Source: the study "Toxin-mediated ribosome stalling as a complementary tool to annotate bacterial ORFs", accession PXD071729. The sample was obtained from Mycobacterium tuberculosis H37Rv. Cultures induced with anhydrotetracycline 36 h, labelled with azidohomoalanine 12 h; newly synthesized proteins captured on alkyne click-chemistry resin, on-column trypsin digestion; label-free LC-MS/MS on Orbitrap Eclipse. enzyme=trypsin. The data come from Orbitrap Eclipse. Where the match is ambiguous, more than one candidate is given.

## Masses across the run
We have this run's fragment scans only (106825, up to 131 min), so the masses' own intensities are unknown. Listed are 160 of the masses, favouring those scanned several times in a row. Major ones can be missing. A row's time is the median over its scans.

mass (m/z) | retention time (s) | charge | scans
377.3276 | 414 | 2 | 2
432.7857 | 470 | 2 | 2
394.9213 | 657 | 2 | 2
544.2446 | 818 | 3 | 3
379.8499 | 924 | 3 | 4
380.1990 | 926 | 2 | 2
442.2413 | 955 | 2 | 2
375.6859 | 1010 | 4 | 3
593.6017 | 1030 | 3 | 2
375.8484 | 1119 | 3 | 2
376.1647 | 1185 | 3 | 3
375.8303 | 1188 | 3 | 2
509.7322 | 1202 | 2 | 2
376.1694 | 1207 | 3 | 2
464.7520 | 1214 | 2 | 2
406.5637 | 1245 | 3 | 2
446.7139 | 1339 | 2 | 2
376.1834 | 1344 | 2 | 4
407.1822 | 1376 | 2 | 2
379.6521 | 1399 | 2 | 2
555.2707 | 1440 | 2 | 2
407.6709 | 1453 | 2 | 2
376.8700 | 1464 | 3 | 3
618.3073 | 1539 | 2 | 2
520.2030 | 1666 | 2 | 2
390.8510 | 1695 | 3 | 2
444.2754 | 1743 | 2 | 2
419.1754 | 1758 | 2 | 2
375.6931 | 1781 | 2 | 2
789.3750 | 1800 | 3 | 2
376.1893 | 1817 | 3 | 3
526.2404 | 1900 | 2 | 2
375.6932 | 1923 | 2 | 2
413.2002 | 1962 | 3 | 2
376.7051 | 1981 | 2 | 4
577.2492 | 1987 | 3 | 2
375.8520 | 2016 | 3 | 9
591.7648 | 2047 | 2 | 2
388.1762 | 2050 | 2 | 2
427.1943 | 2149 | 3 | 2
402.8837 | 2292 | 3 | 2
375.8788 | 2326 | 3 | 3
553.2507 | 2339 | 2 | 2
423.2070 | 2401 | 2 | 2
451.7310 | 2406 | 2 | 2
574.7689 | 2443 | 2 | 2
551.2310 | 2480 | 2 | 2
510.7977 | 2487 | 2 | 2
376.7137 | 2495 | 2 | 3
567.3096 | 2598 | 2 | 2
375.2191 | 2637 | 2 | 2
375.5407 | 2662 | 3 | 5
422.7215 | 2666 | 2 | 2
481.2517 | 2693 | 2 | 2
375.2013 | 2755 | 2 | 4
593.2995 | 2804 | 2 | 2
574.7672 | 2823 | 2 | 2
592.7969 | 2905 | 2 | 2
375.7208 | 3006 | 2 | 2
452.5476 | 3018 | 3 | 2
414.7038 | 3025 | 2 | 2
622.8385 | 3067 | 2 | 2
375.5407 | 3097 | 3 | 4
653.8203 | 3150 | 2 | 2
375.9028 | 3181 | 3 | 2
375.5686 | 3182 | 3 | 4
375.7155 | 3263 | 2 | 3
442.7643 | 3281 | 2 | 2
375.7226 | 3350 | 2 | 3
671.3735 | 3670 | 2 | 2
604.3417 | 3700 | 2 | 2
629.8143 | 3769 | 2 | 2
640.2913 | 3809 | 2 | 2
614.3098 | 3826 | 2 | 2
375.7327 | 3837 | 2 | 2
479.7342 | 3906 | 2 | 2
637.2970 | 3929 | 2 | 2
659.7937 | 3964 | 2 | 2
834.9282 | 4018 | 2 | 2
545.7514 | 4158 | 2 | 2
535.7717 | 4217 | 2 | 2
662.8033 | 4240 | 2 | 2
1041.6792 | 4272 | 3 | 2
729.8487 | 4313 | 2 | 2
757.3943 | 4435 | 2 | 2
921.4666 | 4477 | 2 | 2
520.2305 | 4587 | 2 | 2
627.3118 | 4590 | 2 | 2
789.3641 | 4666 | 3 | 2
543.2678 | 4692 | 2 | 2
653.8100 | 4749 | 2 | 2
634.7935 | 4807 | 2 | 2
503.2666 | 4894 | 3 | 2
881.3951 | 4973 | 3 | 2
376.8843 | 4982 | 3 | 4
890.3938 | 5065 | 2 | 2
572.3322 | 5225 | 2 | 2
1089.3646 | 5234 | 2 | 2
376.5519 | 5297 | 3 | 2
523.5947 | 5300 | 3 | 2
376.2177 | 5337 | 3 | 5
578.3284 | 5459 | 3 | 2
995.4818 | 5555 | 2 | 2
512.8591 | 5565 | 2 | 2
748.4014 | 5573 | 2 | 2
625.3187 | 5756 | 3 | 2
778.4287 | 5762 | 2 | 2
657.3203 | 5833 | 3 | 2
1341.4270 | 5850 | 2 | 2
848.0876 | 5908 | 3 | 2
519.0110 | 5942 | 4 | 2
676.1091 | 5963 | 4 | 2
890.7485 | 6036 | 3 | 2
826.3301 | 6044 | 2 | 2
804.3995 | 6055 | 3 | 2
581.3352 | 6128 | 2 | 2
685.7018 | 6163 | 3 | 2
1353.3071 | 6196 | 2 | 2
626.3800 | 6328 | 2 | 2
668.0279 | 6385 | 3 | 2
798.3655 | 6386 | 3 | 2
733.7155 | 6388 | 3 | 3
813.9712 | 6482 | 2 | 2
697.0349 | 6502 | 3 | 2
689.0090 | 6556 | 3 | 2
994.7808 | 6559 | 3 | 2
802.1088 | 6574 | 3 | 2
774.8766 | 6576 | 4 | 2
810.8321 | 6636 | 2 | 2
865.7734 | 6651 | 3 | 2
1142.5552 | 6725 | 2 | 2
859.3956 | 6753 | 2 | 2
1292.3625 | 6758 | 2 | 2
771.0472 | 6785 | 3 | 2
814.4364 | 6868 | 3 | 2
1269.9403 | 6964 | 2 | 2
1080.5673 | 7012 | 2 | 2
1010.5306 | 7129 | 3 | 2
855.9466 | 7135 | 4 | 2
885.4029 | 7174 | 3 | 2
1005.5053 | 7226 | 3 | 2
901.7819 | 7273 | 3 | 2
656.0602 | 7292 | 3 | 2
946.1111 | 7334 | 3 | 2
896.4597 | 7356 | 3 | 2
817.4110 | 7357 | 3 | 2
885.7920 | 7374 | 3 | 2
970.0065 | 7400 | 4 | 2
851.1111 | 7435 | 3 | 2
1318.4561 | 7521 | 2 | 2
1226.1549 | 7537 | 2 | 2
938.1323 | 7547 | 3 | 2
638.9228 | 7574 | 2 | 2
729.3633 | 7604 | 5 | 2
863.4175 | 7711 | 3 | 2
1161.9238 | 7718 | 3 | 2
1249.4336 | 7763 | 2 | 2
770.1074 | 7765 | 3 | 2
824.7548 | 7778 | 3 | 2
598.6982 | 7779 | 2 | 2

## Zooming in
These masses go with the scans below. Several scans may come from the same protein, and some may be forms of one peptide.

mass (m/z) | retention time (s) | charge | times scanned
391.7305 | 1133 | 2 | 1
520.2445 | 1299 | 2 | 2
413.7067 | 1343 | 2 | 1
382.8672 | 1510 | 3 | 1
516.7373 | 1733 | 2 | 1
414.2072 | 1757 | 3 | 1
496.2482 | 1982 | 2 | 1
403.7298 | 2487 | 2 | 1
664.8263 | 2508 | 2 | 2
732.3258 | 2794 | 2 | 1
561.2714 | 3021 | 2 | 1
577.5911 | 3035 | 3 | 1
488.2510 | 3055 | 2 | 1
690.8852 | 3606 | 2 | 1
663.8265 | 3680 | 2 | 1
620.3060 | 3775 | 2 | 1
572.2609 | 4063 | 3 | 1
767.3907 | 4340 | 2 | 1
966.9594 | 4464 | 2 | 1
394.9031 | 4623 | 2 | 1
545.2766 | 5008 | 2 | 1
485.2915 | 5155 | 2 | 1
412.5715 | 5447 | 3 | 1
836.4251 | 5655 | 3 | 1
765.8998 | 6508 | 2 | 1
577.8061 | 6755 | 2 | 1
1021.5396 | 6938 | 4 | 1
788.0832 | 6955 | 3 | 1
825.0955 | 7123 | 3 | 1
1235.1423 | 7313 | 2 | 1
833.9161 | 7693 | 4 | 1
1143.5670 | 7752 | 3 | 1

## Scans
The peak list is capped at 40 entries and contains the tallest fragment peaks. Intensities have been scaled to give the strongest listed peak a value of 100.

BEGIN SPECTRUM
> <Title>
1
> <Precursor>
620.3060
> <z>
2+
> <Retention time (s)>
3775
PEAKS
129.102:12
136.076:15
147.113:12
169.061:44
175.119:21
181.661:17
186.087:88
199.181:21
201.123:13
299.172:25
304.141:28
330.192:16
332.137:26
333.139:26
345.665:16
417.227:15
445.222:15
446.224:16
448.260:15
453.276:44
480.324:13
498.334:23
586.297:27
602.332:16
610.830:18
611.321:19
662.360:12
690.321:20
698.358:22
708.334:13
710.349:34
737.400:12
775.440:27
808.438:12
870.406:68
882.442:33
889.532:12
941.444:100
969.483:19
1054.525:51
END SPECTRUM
Sequence: GQIAGDSYGMLK
ID confidence: near certain
From: Probable soluble pyridine nucleotide transhydrogenase (sthA, P9WHH5)
Peaks accounted for: y_1-H2O (129.102), Y immonium (136.076), y_1 (147.113), b_2-NH3 (169.061), b_2 (186.087), b_3 (299.172), y_4 (448.260), y_5 (611.321), y_6 (698.358), y_8 (870.406), y_9 (941.444), y_10 (1054.525)
Probable second peptide in the scan: HASDPVTIASPAQPGEAGR (3+, m/z 620.98): y_1 (175.119), y_6 (586.297), b_7 (708.334), y_9 (882.442), y_10 (969.483)

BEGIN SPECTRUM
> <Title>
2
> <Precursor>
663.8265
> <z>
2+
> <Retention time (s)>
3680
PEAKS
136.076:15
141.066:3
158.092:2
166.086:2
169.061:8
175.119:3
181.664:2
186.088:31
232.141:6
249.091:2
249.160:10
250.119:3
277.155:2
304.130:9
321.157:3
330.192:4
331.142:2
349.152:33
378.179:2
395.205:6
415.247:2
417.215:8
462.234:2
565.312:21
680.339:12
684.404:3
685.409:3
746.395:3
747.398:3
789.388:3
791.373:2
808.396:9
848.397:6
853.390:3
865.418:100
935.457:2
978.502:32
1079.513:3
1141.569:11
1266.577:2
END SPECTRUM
Sequence: ANYIGQDGLYGR
ID confidence: near certain
From: N-acetylmuramoyl-L-alanine amidase Rv3717 (Rv3717, I6Y4D2)
Peaks accounted for: Y immonium (136.076), a_2 (158.092), b_2-NH3 (169.061), y_1 (175.119), b_2 (186.088), y_2 (232.141), int YI-CO (249.160), int YI (277.155), a_3 (321.157), b_3-H2O (331.142), b_3 (349.152), y_3-NH3 (378.179), y_3 (395.205), b_4 (462.234), y_5 (565.312), y_6 (680.339), y_7-NH3 (791.373), y_7 (808.396), y_8-NH3 (848.397), y_8 (865.418), y_9 (978.502), y_10 (1141.569)

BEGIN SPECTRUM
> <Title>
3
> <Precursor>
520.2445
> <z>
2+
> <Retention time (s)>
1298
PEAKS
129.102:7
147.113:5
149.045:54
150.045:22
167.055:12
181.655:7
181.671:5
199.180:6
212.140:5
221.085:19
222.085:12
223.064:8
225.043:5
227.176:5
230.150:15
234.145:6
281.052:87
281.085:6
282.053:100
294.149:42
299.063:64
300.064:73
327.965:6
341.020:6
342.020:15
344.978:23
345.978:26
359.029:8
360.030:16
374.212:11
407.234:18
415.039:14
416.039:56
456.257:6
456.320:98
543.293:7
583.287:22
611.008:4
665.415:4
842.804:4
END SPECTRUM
Sequence: GGGDGLPHDSK
ID confidence: very likely
From: PPE family protein PPE4 (PPE4, P9WI43)
Peaks accounted for: y_1-H2O (129.102), y_1 (147.113), y_2 (234.145), y_5 (583.287)

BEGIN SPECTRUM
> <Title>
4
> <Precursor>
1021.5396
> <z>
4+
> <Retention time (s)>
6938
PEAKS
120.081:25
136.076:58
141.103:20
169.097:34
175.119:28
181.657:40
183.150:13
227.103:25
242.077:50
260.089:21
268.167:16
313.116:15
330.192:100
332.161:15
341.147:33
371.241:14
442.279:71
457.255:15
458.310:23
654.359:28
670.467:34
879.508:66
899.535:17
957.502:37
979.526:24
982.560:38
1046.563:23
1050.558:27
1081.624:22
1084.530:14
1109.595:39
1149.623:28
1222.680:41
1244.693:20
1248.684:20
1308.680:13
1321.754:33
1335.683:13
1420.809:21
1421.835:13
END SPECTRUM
Sequence: LSTDGILAHAAVVYGYFPAVSEGNDIVVLTEPKPDAPVR as its M+2 isotope
ID confidence: very likely
From: Methionine synthase (metH, O33259)
Peaks accounted for: F immonium (120.081), Y immonium (136.076), int PA-CO (141.103), int PA (169.097), y_1 (175.119), int EP (227.103), int PAV (268.167), y_3 (371.241), y_4 (442.279), y_6 (654.359), y_8 (879.508), b_10 (979.526), b_11 (1050.558), y_10 (1109.595), b_12 (1149.623), y_11 (1222.680), b_13 (1248.684), y_12 (1321.754), y_25^2+ (1335.683), y_13 (1420.809)

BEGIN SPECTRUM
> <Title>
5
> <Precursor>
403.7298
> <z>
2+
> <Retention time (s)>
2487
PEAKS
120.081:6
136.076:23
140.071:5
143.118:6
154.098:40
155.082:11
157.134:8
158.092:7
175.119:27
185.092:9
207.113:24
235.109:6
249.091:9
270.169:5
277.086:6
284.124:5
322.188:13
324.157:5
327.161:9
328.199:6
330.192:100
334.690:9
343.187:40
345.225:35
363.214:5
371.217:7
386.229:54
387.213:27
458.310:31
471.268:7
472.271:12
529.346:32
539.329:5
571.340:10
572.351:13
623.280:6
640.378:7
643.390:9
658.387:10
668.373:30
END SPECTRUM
Sequence: YANALVR
ID confidence: very likely
Also possible: YANLAVR, long shot
Two adjacent residues could be the other way round.
From: N-acetylmuramoyl-L-alanine amidase Rv3717 (Rv3717, I6Y4D2)
Peaks accounted for (top candidate): Y immonium (136.076), y_1-NH3 (158.092), y_1 (175.119), a_2 (207.113), b_2 (235.109), y_4 (458.310), y_5 (572.351), y_6 (643.390)

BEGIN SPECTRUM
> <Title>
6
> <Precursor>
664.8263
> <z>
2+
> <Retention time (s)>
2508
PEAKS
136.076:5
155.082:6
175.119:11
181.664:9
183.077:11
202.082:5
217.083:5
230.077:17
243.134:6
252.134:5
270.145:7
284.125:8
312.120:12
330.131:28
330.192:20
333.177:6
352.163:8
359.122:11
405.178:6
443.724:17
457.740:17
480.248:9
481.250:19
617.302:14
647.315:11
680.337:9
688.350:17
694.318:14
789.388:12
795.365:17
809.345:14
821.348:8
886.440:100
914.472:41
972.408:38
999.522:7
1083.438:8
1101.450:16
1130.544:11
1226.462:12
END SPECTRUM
Sequence: EAELPTAGGEQAR
ID confidence: near certain
From: Conserved protein (Rv0365c, O06315)
Peaks accounted for: y_1 (175.119), b_2-H2O (183.077), int PTA-H2O (252.134), int PTA (270.145), b_3-H2O (312.120), b_3 (330.131), y_9^2+ (443.724), y_6 (617.302), y_8 (789.388), y_9 (886.440), y_10 (999.522)

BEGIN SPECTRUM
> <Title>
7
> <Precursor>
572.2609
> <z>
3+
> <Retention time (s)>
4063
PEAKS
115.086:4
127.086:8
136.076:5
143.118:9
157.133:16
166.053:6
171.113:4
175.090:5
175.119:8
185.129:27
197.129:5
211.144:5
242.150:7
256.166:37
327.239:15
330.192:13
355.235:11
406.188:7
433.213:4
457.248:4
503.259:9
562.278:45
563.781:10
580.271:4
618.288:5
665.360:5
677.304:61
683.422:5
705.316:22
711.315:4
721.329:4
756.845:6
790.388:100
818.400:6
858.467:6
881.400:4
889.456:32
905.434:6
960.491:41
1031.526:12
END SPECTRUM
Sequence: AMAAEDPEAKEDYFK
ID confidence: very likely
From: Methionine synthase (metH, O33259)
Peaks accounted for: Y immonium (136.076), a_2 (175.090), y_3 (457.248), y_9^2+ (563.781), y_11-NH3^2+ (677.304), y_12^2+ (721.329), y_13^2+ (756.845)
Probable second peptide in the scan: LAAVLDGVC[Carbamidomethyl]AR (2+, m/z 572.81): y_1 (175.119), b_2 (185.129), b_3 (256.166), b_4 (355.235), y_3 (406.188), y_5 (562.278), y_7 (790.388), y_8 (889.456), y_9 (960.491), y_10 (1031.526)

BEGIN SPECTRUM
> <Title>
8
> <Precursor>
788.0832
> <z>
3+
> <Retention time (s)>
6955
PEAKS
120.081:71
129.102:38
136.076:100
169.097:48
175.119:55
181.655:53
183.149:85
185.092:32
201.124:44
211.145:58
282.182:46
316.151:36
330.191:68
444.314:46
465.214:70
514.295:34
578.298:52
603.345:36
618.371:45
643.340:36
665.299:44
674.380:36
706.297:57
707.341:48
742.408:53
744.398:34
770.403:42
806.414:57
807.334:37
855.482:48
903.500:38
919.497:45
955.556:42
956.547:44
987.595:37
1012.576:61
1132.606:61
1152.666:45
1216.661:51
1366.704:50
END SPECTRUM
Sequence: SDLAGLNLAQYPSILVELGNM[Oxidation]K
ID confidence: very likely
From: N-acetylmuramoyl-L-alanine amidase Rv3717 (Rv3717, I6Y4D2)
Peaks accounted for: y_1-H2O (129.102), Y immonium (136.076), b_3 (316.151), y_4 (465.214), y_5 (578.298), y_6-CH4SO (643.340), y_6 (707.341), y_7-CH4SO (742.408), y_7 (806.414), y_8 (919.497), y_11-CH4SO (1152.666), y_11 (1216.661)

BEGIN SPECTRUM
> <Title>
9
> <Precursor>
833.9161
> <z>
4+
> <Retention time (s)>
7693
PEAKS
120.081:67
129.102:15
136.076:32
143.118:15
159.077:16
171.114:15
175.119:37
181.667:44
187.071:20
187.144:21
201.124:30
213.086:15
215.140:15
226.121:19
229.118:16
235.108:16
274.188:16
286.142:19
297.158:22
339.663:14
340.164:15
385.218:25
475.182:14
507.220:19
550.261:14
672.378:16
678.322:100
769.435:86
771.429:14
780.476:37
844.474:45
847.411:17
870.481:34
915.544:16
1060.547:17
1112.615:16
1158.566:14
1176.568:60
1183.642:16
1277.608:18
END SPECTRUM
Sequence: no peptide assigned

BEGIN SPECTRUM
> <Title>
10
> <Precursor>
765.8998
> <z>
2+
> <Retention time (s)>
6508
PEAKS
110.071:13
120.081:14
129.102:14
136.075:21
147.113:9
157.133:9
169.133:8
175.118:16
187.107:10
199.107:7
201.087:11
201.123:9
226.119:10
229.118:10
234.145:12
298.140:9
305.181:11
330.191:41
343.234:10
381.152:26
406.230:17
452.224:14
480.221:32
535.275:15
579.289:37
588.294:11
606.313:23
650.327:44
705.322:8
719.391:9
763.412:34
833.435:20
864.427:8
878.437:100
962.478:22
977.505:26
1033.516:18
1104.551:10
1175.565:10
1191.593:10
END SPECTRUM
Sequence: GLGAEPGHRSTHRR
ID confidence: toss-up
From: Uncharacterized protein (ERS007657_00879, A0A654TZQ0), if the peptide is right
Peaks accounted for: H immonium (110.071), y_1 (175.118), b_10 (962.478)
Probable second peptide in the scan: DGAHVVAIDVESAAENLAETASK (3+, m/z 766.38): y_1 (147.113), y_2 (234.145), y_3 (305.181), b_4 (381.152), y_4 (406.230), b_5 (480.221), y_5 (535.275), b_6 (579.289), y_6 (606.313), b_7 (650.327), y_7 (719.391), b_8 (763.412), y_8 (833.435), b_9 (878.437), b_10 (977.505), y_10 (1033.516), y_11 (1104.551), y_12 (1191.593)

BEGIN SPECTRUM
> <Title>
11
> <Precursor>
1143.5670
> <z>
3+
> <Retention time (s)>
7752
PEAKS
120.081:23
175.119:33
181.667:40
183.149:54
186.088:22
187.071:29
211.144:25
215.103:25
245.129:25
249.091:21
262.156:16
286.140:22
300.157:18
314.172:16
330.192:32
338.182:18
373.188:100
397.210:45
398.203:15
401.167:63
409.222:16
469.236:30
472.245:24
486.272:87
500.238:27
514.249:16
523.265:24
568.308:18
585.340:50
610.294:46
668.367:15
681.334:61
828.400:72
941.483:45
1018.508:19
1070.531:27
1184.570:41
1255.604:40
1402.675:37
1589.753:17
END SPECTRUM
Sequence: GEVDVLPFQLVTM[Oxidation]GQPIADFANELFASNAYR
ID confidence: near certain
From: Methionine synthase (metH, O33259)
Peaks accounted for: F immonium (120.081), y_1 (175.119), int LP-CO (183.149), int GQ (186.088), b_2 (187.071), int LP (211.144), int VD (215.103), int PF (245.129), int TM[Oxidation] (249.091), b_3 (286.140), int IAD (300.157), int VDV (314.172), y_2 (338.182), int PFQ (373.188), int PIAD (397.210), b_4 (401.167), y_3 (409.222), int LPFQ (486.272), b_5 (500.238), y_4 (523.265), int PFQLV (585.340), y_5 (610.294), y_6 (681.334), y_7 (828.400), y_8 (941.483), y_9 (1070.531), y_10 (1184.570), y_11 (1255.604), y_12 (1402.675)

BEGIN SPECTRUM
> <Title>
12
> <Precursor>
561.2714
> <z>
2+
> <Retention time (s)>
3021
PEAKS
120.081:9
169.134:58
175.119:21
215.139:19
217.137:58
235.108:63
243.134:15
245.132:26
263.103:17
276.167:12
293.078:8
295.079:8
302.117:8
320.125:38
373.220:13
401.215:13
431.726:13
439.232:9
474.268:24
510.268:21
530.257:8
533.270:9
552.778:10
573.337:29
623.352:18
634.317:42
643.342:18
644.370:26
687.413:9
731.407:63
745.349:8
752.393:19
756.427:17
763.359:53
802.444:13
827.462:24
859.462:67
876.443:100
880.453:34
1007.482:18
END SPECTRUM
Sequence: M[Oxidation]M[Oxidation]ALLEPER
ID confidence: very likely
From: Methionine synthase (metH, O33259)
Peaks accounted for: y_1 (175.119), b_2 (295.079), b_3-CH4SO (302.117), y_3 (401.215), y_4 (530.257), y_5 (643.342), y_6 (756.427), y_7 (827.462)
Probable second peptide in the scan: DFGASAVTPTR (2+, m/z 561.28): b_2 (263.103), y_2 (276.167), b_3 (320.125), y_3 (373.220), y_4 (474.268), y_5 (573.337), y_6 (644.370), y_7 (731.407), y_8 (802.444), y_9 (859.462)

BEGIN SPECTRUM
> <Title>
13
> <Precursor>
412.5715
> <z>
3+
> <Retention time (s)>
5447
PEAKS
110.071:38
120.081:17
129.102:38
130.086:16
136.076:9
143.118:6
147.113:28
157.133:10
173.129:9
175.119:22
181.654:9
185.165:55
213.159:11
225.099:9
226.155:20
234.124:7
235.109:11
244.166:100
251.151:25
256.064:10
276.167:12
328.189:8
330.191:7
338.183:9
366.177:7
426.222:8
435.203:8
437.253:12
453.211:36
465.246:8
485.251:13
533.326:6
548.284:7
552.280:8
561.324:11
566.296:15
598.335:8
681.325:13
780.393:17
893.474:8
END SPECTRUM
Sequence: NRVDLIVGHGR
ID confidence: near certain
From: Probable soluble pyridine nucleotide transhydrogenase (sthA, P9WHH5)
Peaks accounted for: H immonium (110.071), y_1 (175.119), b_4-H2O^2+ (234.124), y_4 (426.222), b_4 (485.251), y_10^2+ (561.324), b_5 (598.335)

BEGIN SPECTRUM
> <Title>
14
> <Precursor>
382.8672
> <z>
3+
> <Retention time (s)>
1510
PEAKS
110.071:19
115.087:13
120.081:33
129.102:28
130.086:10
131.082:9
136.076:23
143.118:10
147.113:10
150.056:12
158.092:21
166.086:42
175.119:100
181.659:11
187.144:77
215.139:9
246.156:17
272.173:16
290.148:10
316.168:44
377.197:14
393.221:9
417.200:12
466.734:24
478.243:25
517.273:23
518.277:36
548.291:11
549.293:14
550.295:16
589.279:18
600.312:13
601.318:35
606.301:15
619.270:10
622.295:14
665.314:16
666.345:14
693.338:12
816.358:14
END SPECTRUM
Sequence: TLVSDQRGDR
ID confidence: near certain
From: Secreted protein (Rv1006, O05592)
Peaks accounted for: y_1-NH3 (158.092), y_1 (175.119), a_2 (187.144), b_2 (215.139), y_2 (290.148), y_5^2+ (316.168), p-NH3^3+ (377.197), y_7^2+ (417.200), y_8^2+ (466.734), y_7-NH3 (816.358)

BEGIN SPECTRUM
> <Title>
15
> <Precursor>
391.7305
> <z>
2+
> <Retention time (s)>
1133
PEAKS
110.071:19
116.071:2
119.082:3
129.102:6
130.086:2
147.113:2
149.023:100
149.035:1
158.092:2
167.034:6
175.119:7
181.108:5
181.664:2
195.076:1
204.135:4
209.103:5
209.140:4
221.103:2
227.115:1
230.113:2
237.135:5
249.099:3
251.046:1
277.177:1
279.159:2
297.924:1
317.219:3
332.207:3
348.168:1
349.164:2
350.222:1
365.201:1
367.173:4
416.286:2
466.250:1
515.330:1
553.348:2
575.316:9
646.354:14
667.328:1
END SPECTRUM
Sequence: TQHVIGK
ID confidence: near certain
From: Probable soluble pyridine nucleotide transhydrogenase (sthA, P9WHH5)
Peaks accounted for: H immonium (110.071), y_1-H2O (129.102), y_1-NH3 (130.086), y_1 (147.113), y_2 (204.135), b_2 (230.113), y_5^2+ (277.177), y_3 (317.219), b_3-H2O (349.164), b_3 (367.173), y_4 (416.286), y_5 (553.348)

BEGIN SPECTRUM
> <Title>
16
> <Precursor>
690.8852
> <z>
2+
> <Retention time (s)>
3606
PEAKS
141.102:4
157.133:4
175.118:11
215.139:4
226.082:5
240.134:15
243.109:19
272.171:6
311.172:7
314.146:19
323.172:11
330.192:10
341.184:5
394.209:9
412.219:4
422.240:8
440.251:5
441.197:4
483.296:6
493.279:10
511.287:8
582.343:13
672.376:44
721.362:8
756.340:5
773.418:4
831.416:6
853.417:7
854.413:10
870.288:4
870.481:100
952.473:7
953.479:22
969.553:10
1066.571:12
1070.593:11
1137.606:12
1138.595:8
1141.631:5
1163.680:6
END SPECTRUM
Sequence: APAATVPAAAAAAATR
ID confidence: very likely
From: PPE family protein PPE4 (PPE4, P9WI43)
Peaks accounted for: a_2 (141.102), y_1 (175.118), b_3 (240.134), b_4 (311.172), int PAAT (341.184), b_5-H2O (394.209), b_5 (412.219), int PAATV (440.251), a_6 (483.296), b_6-H2O (493.279), b_6 (511.287), y_9 (773.418), y_10 (870.481), y_11 (969.553), y_12 (1070.593), y_13 (1141.631)

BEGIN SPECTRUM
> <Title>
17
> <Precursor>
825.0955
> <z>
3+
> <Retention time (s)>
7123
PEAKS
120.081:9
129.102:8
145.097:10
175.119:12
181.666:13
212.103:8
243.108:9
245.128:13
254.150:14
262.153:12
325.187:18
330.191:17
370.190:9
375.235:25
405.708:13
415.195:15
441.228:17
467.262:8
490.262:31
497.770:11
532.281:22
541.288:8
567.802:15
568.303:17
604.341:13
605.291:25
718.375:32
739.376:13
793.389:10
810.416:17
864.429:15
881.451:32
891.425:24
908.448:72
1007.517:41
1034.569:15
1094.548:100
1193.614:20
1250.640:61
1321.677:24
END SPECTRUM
Sequence: TAQNPNLAALSAAGVSVW[Trp->Kynurenin]LDDLSR
ID confidence: very likely
From: Transaldolase (tal, P9WG33)
Peaks accounted for: a_2 (145.097), y_1 (175.119), int NP (212.103), int QN (243.108), y_2-NH3 (245.128), y_2 (262.153), int PNL (325.187), y_3 (375.235), b_4 (415.195), int PNLAA (467.262), y_4 (490.262), y_5 (605.291), y_6 (718.375), b_7 (739.376), b_8-NH3 (793.389), b_8 (810.416), b_9-NH3 (864.429), b_9 (881.451), y_7-NH3 (891.425), y_7 (908.448), y_8 (1007.517), y_9 (1094.548), y_10 (1193.614), y_11 (1250.640), y_12 (1321.677)

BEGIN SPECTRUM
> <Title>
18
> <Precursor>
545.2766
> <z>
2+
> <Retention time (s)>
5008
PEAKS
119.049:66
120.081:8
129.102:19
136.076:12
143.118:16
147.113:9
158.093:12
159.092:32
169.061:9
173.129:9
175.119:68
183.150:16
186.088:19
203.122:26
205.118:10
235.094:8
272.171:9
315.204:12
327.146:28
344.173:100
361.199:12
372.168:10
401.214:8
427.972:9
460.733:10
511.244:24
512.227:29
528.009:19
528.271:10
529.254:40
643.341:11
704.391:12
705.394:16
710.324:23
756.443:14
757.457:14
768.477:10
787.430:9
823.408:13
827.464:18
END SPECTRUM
Against scan 12, this peptide measures about 31.99 Da lighter. Recurring here: that scan's y_1, y_3, y_5 and y_7.
Sequence: MMALLEPER
ID confidence: very likely
From: Methionine synthase (metH, O33259)
Peaks accounted for: y_1-NH3 (158.093), y_1 (175.119), a_2 (235.094), y_3 (401.214), y_5 (643.341), y_7 (827.464)

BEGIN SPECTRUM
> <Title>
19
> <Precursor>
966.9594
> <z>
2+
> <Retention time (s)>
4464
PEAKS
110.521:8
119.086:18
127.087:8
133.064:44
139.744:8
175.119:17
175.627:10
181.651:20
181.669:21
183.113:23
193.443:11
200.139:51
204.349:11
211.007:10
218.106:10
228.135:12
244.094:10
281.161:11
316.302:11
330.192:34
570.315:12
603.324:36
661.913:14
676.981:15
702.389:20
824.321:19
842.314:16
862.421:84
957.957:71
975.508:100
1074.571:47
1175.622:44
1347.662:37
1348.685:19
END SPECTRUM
Sequence: QVAGDDGDTVLC[Carbamidomethyl]VNNLSR
ID confidence: near certain
From: Trehalose synthase/amylase TreS (treS, P9WQ19)
Peaks accounted for: y_1 (175.119), a_2 (200.139), b_2 (228.135), int AGD (244.094), b_3-H2O (281.161), y_5 (603.324), y_6 (702.389), b_9-NH3 (842.314), y_7 (862.421), p-H2O^2+ (957.957), y_8 (975.508), y_9 (1074.571), y_10 (1175.622), y_12 (1347.662)

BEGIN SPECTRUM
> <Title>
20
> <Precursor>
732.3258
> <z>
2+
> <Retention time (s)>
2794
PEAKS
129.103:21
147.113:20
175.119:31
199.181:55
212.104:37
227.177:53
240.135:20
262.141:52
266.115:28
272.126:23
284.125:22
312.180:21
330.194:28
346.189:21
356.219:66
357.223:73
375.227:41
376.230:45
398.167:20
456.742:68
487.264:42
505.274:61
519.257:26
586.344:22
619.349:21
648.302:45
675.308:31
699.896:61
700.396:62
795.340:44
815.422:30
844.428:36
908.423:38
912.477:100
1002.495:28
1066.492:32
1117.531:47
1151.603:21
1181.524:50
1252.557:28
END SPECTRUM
Sequence: NPADSALM[Oxidation]ESAEGR
ID confidence: near certain
From: N-acetylmuramoyl-L-alanine amidase Rv3717 (Rv3717, I6Y4D2)
Peaks accounted for: y_1 (175.119), b_2 (212.104), b_3-NH3 (266.115), int PAD (284.125), b_4 (398.167), y_5 (519.257), y_6 (648.302), y_13^2+ (675.308), y_7 (795.340), y_8-CH4SO (844.428), y_8 (908.423), y_10-CH4SO (1002.495), y_10 (1066.492), y_11 (1181.524), y_12 (1252.557)

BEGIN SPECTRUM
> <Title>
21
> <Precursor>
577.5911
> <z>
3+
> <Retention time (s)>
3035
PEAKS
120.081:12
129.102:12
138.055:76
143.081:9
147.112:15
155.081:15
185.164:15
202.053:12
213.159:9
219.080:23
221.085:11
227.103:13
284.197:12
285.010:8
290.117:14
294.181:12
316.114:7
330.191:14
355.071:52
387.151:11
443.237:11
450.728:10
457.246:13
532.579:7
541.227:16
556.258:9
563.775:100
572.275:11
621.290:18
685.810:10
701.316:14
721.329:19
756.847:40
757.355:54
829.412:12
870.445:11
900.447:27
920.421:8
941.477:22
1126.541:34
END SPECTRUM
Compared with scan 7, the neutral mass is about 15.99 Da heavier. Shared peaks include that scan's y_3, y_9^2+, y_12^2+ and y_13^2+.
Sequence: AM[Oxidation]AAEDPEAKEDYFK
ID confidence: near certain
From: Methionine synthase (metH, O33259)
Peaks accounted for: F immonium (120.081), y_1-H2O (129.102), int AA (143.081), y_1 (147.112), b_2-CH4SO (155.081), b_2 (219.080), int PE (227.103), b_3 (290.117), y_2 (294.181), int AED (316.114), int AAED (387.151), y_7^2+ (450.728), y_3 (457.246), b_6-CH4SO (541.227), p-CH4SO^3+ (556.258), y_9^2+ (563.775), y_4 (572.275), y_10^2+ (621.290), y_11^2+ (685.810), y_5 (701.316), y_12^2+ (721.329), y_13^2+ (756.847), y_6 (829.412), y_7 (900.447), y_9 (1126.541)
Probable second peptide in the scan: VIAINAEPNGR (2+, m/z 577.32): b_2 (213.159), b_3 (284.197), y_4 (443.237), y_7 (757.355), y_8 (870.445), y_9 (941.477)

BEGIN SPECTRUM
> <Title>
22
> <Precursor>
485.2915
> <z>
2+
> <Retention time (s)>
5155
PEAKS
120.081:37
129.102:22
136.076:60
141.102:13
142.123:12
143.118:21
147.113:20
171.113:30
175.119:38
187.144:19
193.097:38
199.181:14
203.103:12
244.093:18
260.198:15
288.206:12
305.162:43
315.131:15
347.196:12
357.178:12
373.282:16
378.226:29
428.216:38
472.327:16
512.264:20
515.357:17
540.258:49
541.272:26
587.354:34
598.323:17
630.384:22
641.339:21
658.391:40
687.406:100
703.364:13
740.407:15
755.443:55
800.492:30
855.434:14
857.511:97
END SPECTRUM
Sequence: ITPADLLAR
ID confidence: near certain
From: Probable soluble pyridine nucleotide transhydrogenase (sthA, P9WHH5)
Peaks accounted for: y_1 (175.119), a_2 (187.144), y_7^2+ (378.226), y_4 (472.327), y_5 (587.354), y_6 (658.391), y_7 (755.443)
Probable second peptide in the scan: LGLGDAALIK (2+, m/z 485.80): y_1 (147.113), b_2 (171.113), y_2 (260.198), y_3 (373.282), y_5 (515.357), b_7 (598.323), y_6 (630.384), y_7 (687.406), y_8 (800.492), y_9 (857.511)

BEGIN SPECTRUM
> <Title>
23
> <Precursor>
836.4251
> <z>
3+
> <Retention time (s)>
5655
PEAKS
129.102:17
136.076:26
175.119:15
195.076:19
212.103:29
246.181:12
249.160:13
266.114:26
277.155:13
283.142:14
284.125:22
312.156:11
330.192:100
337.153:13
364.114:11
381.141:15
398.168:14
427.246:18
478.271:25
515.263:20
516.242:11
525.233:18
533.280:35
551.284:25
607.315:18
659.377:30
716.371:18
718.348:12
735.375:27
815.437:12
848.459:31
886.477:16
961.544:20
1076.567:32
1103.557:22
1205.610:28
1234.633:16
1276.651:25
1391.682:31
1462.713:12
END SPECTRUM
Sequence: LYLPPSQDPVYGYQAVNVEAQR
ID confidence: very likely
From: Trehalose synthase/amylase TreS (treS, P9WQ19)
Peaks accounted for: Y immonium (136.076), y_1 (175.119), a_2 (249.160), b_2 (277.155), y_6 (716.371), y_7 (815.437), y_8 (886.477)
Probable second peptide in the scan: NPADAEDLLQETMVK (2+, m/z 837.41): b_2 (212.103), y_2 (246.181), b_3 (283.142), b_4 (398.168), y_4 (478.271), y_5 (607.315), y_6 (735.375), y_7 (848.459), y_8 (961.544), y_9 (1076.567), y_10 (1205.610), y_11 (1276.651), y_12 (1391.682), y_13 (1462.713)

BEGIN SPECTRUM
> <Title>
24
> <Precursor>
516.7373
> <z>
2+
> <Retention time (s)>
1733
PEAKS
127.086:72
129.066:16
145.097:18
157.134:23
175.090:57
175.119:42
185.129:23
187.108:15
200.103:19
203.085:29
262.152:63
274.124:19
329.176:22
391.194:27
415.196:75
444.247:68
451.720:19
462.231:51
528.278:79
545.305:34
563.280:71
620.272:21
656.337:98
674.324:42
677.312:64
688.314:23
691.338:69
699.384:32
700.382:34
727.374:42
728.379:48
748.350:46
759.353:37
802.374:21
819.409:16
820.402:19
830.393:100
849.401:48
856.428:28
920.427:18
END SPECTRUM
Sequence: AMAAEDPEAK
ID confidence: very likely
From: Methionine synthase (metH, O33259)
Peaks accounted for: a_2 (175.090), b_2 (203.085), b_3 (274.124), y_4 (444.247), y_6 (688.314), y_7 (759.353), y_8 (830.393)
Probable second peptide in the scan: REELQAQQTAESR (3+, m/z 515.93): y_1 (175.119), y_2 (262.152), y_3 (391.194), b_3 (415.196), y_4 (462.231), b_4 (528.278), y_5 (563.280), b_5 (656.337), y_6 (691.338), b_6 (727.374)

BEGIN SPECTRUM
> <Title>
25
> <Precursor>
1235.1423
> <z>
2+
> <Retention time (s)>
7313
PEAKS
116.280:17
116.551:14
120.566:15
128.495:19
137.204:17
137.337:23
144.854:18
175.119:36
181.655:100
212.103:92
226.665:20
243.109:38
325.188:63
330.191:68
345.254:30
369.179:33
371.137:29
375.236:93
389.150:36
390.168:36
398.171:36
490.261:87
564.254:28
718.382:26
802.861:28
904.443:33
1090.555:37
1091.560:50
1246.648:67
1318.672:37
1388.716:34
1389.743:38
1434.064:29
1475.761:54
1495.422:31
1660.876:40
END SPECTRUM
Compared with scan 17, the neutral mass is about 3.99 Da lighter. The peaks in common include scan 17's y_1, y_3, y_4 and y_6. Moved by the same mass: that scan's y_7 to 904.443, y_9 to 1090.555, y_11 to 1246.648.
Sequence: TAQNPNLAALSAAGVSVWLDDLSR
ID confidence: very likely
From: Transaldolase (tal, P9WG33)
Peaks accounted for: y_1 (175.119), int PNL (325.188), y_3 (375.236), b_4-NH3 (398.171), y_4 (490.261), y_6 (718.382), y_7 (904.443), y_9 (1090.555), y_9 isotope (1091.560), y_11 (1246.648), y_13 (1388.716), y_14 (1475.761)

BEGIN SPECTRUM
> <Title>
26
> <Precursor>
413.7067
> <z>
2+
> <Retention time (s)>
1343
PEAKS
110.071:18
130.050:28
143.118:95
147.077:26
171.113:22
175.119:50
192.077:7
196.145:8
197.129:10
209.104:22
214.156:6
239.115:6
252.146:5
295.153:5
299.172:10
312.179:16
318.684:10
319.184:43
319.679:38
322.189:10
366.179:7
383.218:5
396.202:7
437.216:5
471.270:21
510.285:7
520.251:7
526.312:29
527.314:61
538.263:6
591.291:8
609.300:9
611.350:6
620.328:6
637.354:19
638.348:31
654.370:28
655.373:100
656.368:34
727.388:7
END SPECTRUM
Sequence: AHLDTAAQ
ID confidence: near certain
From: Transaldolase (tal, P9WG33)
Peaks accounted for: H immonium (110.071), y_1-NH3 (130.050), y_1 (147.077), b_2 (209.104), b_3 (322.189), b_4 (437.216), b_5-H2O (520.251), b_5 (538.263), b_6-H2O (591.291), b_6 (609.300)

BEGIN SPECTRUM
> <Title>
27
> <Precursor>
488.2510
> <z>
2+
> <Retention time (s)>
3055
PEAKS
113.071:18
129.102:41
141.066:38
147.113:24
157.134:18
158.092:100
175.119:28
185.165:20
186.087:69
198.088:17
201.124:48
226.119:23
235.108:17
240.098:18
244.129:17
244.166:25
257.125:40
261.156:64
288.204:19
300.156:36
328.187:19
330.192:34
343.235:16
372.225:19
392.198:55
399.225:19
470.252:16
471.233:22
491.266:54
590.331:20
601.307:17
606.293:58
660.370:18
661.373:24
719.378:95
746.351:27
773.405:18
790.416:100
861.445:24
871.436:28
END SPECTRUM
Sequence: NAALDVMNK
ID confidence: near certain
From: Probable soluble pyridine nucleotide transhydrogenase (sthA, P9WHH5)
Peaks accounted for: y_1-H2O (129.102), y_1 (147.113), a_2 (158.092), b_2 (186.087), b_3-NH3 (240.098), y_2-NH3 (244.129), b_3 (257.125), y_2 (261.156), int ALD (300.156), int LDV (328.187), y_3 (392.198), int ALDV (399.225), y_4 (491.266), y_5 (606.293), y_6 (719.378), y_7 (790.416), y_8 (861.445)

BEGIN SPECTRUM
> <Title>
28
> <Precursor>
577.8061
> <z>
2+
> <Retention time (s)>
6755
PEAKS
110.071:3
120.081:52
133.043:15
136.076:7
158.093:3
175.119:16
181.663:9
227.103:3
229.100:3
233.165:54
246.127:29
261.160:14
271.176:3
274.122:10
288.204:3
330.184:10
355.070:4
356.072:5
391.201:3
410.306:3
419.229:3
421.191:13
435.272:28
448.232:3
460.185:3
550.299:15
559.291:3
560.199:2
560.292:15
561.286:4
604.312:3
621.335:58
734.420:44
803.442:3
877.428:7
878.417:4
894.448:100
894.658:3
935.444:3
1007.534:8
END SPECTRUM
Sequence: FLC[Carbamidomethyl]IADFIR
ID confidence: near certain
From: Methionine synthase (metH, O33259)
Peaks accounted for: F immonium (120.081), C(cam) immonium (133.043), y_1-NH3 (158.093), y_1 (175.119), a_2 (233.165), int LC[Carbamidomethyl]-CO (246.127), b_2 (261.160), y_2-NH3 (271.176), int LC[Carbamidomethyl] (274.122), y_2 (288.204), b_3 (421.191), y_3 (435.272), int C[Carbamidomethyl]IAD (460.185), y_4 (550.299), y_5-NH3 (604.312), y_5 (621.335), y_6 (734.420), y_7-NH3 (877.428), y_7 (894.448), y_8 (1007.534)

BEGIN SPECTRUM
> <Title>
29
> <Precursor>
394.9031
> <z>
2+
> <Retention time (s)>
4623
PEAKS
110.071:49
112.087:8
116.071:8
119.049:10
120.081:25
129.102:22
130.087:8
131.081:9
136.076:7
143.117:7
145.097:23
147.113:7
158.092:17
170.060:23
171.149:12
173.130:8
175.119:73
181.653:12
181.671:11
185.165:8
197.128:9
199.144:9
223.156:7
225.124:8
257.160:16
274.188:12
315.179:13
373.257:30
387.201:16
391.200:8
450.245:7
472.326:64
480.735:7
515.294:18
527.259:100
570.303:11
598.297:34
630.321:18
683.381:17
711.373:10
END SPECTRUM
Sequence: unassigned

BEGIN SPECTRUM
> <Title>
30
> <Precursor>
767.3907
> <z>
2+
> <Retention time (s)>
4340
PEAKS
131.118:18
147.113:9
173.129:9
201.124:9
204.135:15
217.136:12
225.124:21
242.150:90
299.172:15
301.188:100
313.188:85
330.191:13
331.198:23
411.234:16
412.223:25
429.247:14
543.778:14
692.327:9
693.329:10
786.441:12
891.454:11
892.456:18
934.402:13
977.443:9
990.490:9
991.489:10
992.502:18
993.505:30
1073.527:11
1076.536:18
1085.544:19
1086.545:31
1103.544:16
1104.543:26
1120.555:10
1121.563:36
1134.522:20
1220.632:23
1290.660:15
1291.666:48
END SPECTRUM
Sequence: MLGGVC[Carbamidomethyl]VNTGTIPSK
ID confidence: toss-up
From: Probable soluble pyridine nucleotide transhydrogenase (sthA, P9WHH5), if the peptide is right
Peaks accounted for: y_1 (147.113), a_2 (217.136), y_3-H2O (313.188), y_3 (331.198), y_10 (1076.536)
Probable second peptide in the scan: IQAVQTSDFIQPGK (2+, m/z 766.41): y_2 (204.135), b_2 (242.150), y_3 (301.188), y_4 (429.247), y_8 (891.454), b_9 (990.490), y_9 (992.502), y_12 (1290.660)

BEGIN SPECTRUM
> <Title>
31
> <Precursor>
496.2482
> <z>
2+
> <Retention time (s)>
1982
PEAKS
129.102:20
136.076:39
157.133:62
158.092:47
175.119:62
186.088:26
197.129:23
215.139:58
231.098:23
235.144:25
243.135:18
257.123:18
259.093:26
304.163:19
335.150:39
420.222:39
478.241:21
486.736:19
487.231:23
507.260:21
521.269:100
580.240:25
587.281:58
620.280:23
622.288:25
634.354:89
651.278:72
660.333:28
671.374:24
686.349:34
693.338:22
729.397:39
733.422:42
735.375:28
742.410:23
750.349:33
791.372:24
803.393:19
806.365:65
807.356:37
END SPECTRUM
Relative to scan 27, this peptide measures about 15.99 Da heavier. Recurring here: that scan's b_2 and b_3. Shifted by that mass: that scan's y_4 to 507.260, y_5 to 622.288, y_6 to 735.375.
Sequence: NAALDVM[Oxidation]NK
ID confidence: very likely
From: Probable soluble pyridine nucleotide transhydrogenase (sthA, P9WHH5)
Peaks accounted for: y_1-H2O (129.102), a_2 (158.092), b_2 (186.088), b_3 (257.123), y_4 (507.260), y_5 (622.288), y_6-CH4SO (671.374), y_6 (735.375), y_7-CH4SO (742.410)

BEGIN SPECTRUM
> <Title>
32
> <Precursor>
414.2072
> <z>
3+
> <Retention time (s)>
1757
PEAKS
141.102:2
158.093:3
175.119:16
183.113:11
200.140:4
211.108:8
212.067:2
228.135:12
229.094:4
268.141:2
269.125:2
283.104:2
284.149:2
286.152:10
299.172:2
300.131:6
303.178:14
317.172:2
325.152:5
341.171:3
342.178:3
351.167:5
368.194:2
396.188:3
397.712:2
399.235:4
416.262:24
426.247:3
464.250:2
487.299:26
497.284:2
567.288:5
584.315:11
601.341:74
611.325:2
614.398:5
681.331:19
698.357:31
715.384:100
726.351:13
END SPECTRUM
Sequence: GQIAGDSYGMLK as its M+1 isotope
ID confidence: toss-up
From: Probable soluble pyridine nucleotide transhydrogenase (sthA, P9WHH5), if the peptide is right
Peaks accounted for: a_2 (158.093), b_3 (299.172), y_6-NH3^2+ (341.171), y_5 (611.325), y_6-NH3 (681.331), y_6 (698.357)

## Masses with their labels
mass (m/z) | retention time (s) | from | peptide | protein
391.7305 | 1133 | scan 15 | TQHVIGK | sthA
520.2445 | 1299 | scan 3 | GGGDGLPHDSK | PPE4
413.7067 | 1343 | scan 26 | AHLDTAAQ | tal
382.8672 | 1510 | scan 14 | TLVSDQRGDR | Secreted protein (O05592)
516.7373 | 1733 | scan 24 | AMAAEDPEAK | metH
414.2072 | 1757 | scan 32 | GQIAGDSYGMLK as its M+1 isotope (only a guess) | sthA, if the peptide is right
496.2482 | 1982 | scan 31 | NAALDVM[Oxidation]NK | sthA
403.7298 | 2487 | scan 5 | YANALVR | Rv3717
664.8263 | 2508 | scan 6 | EAELPTAGGEQAR | Conserved protein (O06315)
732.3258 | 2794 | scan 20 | NPADSALM[Oxidation]ESAEGR | Rv3717
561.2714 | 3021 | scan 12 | M[Oxidation]M[Oxidation]ALLEPER | metH
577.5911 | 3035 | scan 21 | AM[Oxidation]AAEDPEAKEDYFK | metH
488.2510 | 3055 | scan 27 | NAALDVMNK | sthA
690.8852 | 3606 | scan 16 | APAATVPAAAAAAATR | PPE4
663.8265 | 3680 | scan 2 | ANYIGQDGLYGR | Rv3717
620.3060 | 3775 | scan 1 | GQIAGDSYGMLK | sthA
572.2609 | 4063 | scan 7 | AMAAEDPEAKEDYFK | metH
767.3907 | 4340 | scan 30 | MLGGVC[Carbamidomethyl]VNTGTIPSK (uncertain) | sthA, if the peptide is right
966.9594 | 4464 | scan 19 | QVAGDDGDTVLC[Carbamidomethyl]VNNLSR | treS
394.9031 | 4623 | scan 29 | unknown | -
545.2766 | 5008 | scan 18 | MMALLEPER | metH
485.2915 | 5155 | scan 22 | ITPADLLAR | sthA
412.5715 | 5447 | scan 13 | NRVDLIVGHGR | sthA
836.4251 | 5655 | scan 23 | LYLPPSQDPVYGYQAVNVEAQR | treS
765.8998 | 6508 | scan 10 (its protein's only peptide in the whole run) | GLGAEPGHRSTHRR (only a guess) | Uncharacterized protein (A0A654TZQ0), if the peptide is right (rests on one peptide)
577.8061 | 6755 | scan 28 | FLC[Carbamidomethyl]IADFIR | metH
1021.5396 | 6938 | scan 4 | LSTDGILAHAAVVYGYFPAVSEGNDIVVLTEPKPDAPVR as its M+2 isotope | metH
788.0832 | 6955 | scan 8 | SDLAGLNLAQYPSILVELGNM[Oxidation]K | Rv3717
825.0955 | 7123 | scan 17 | TAQNPNLAALSAAGVSVW[Trp->Kynurenin]LDDLSR | tal
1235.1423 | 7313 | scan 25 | TAQNPNLAALSAAGVSVWLDDLSR | tal
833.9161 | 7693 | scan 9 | unknown | -
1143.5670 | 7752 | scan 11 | GEVDVLPFQLVTM[Oxidation]GQPIADFANELFASNAYR | metH

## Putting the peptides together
- Scans 1, 13, 15, 22, 27 and 31: 5 peptides of Probable soluble pyridine nucleotide transhydrogenase (sthA, P9WHH5). These scans cover residues 79-94, 106-116, 384-395 and 451-459 of its 468 residues. Scans 30 and 32 may belong here too.
- Scans 2, 5, 8 and 20: 4 peptides of N-acetylmuramoyl-L-alanine amidase Rv3717 (Rv3717, I6Y4D2). These scans cover residues 172-219 and 222-228 of its 241 residues.
- Scans 3 and 16: 2 peptides of PPE family protein PPE4 (PPE4, P9WI43). These scans cover residues 386-401 and 503-513 of its 513 residues.
- Scans 4, 7, 11, 12, 18, 21, 24 and 28: 6 peptides of Methionine synthase (metH, O33259). These scans cover residues 981-1019, 1032-1040, 1049-1079, 1114-1128 and 1152-1160 of its 1192 residues.
- Scans 17, 25 and 26: 2 peptides of Transaldolase (tal, P9WG33). These scans cover residues 2-25 and 366-373 of its 373 residues.
- Scans 19 and 23: 2 peptides of Trehalose synthase/amylase TreS (treS, P9WQ19). These scans cover residues 454-475 and 519-536 of its 601 residues.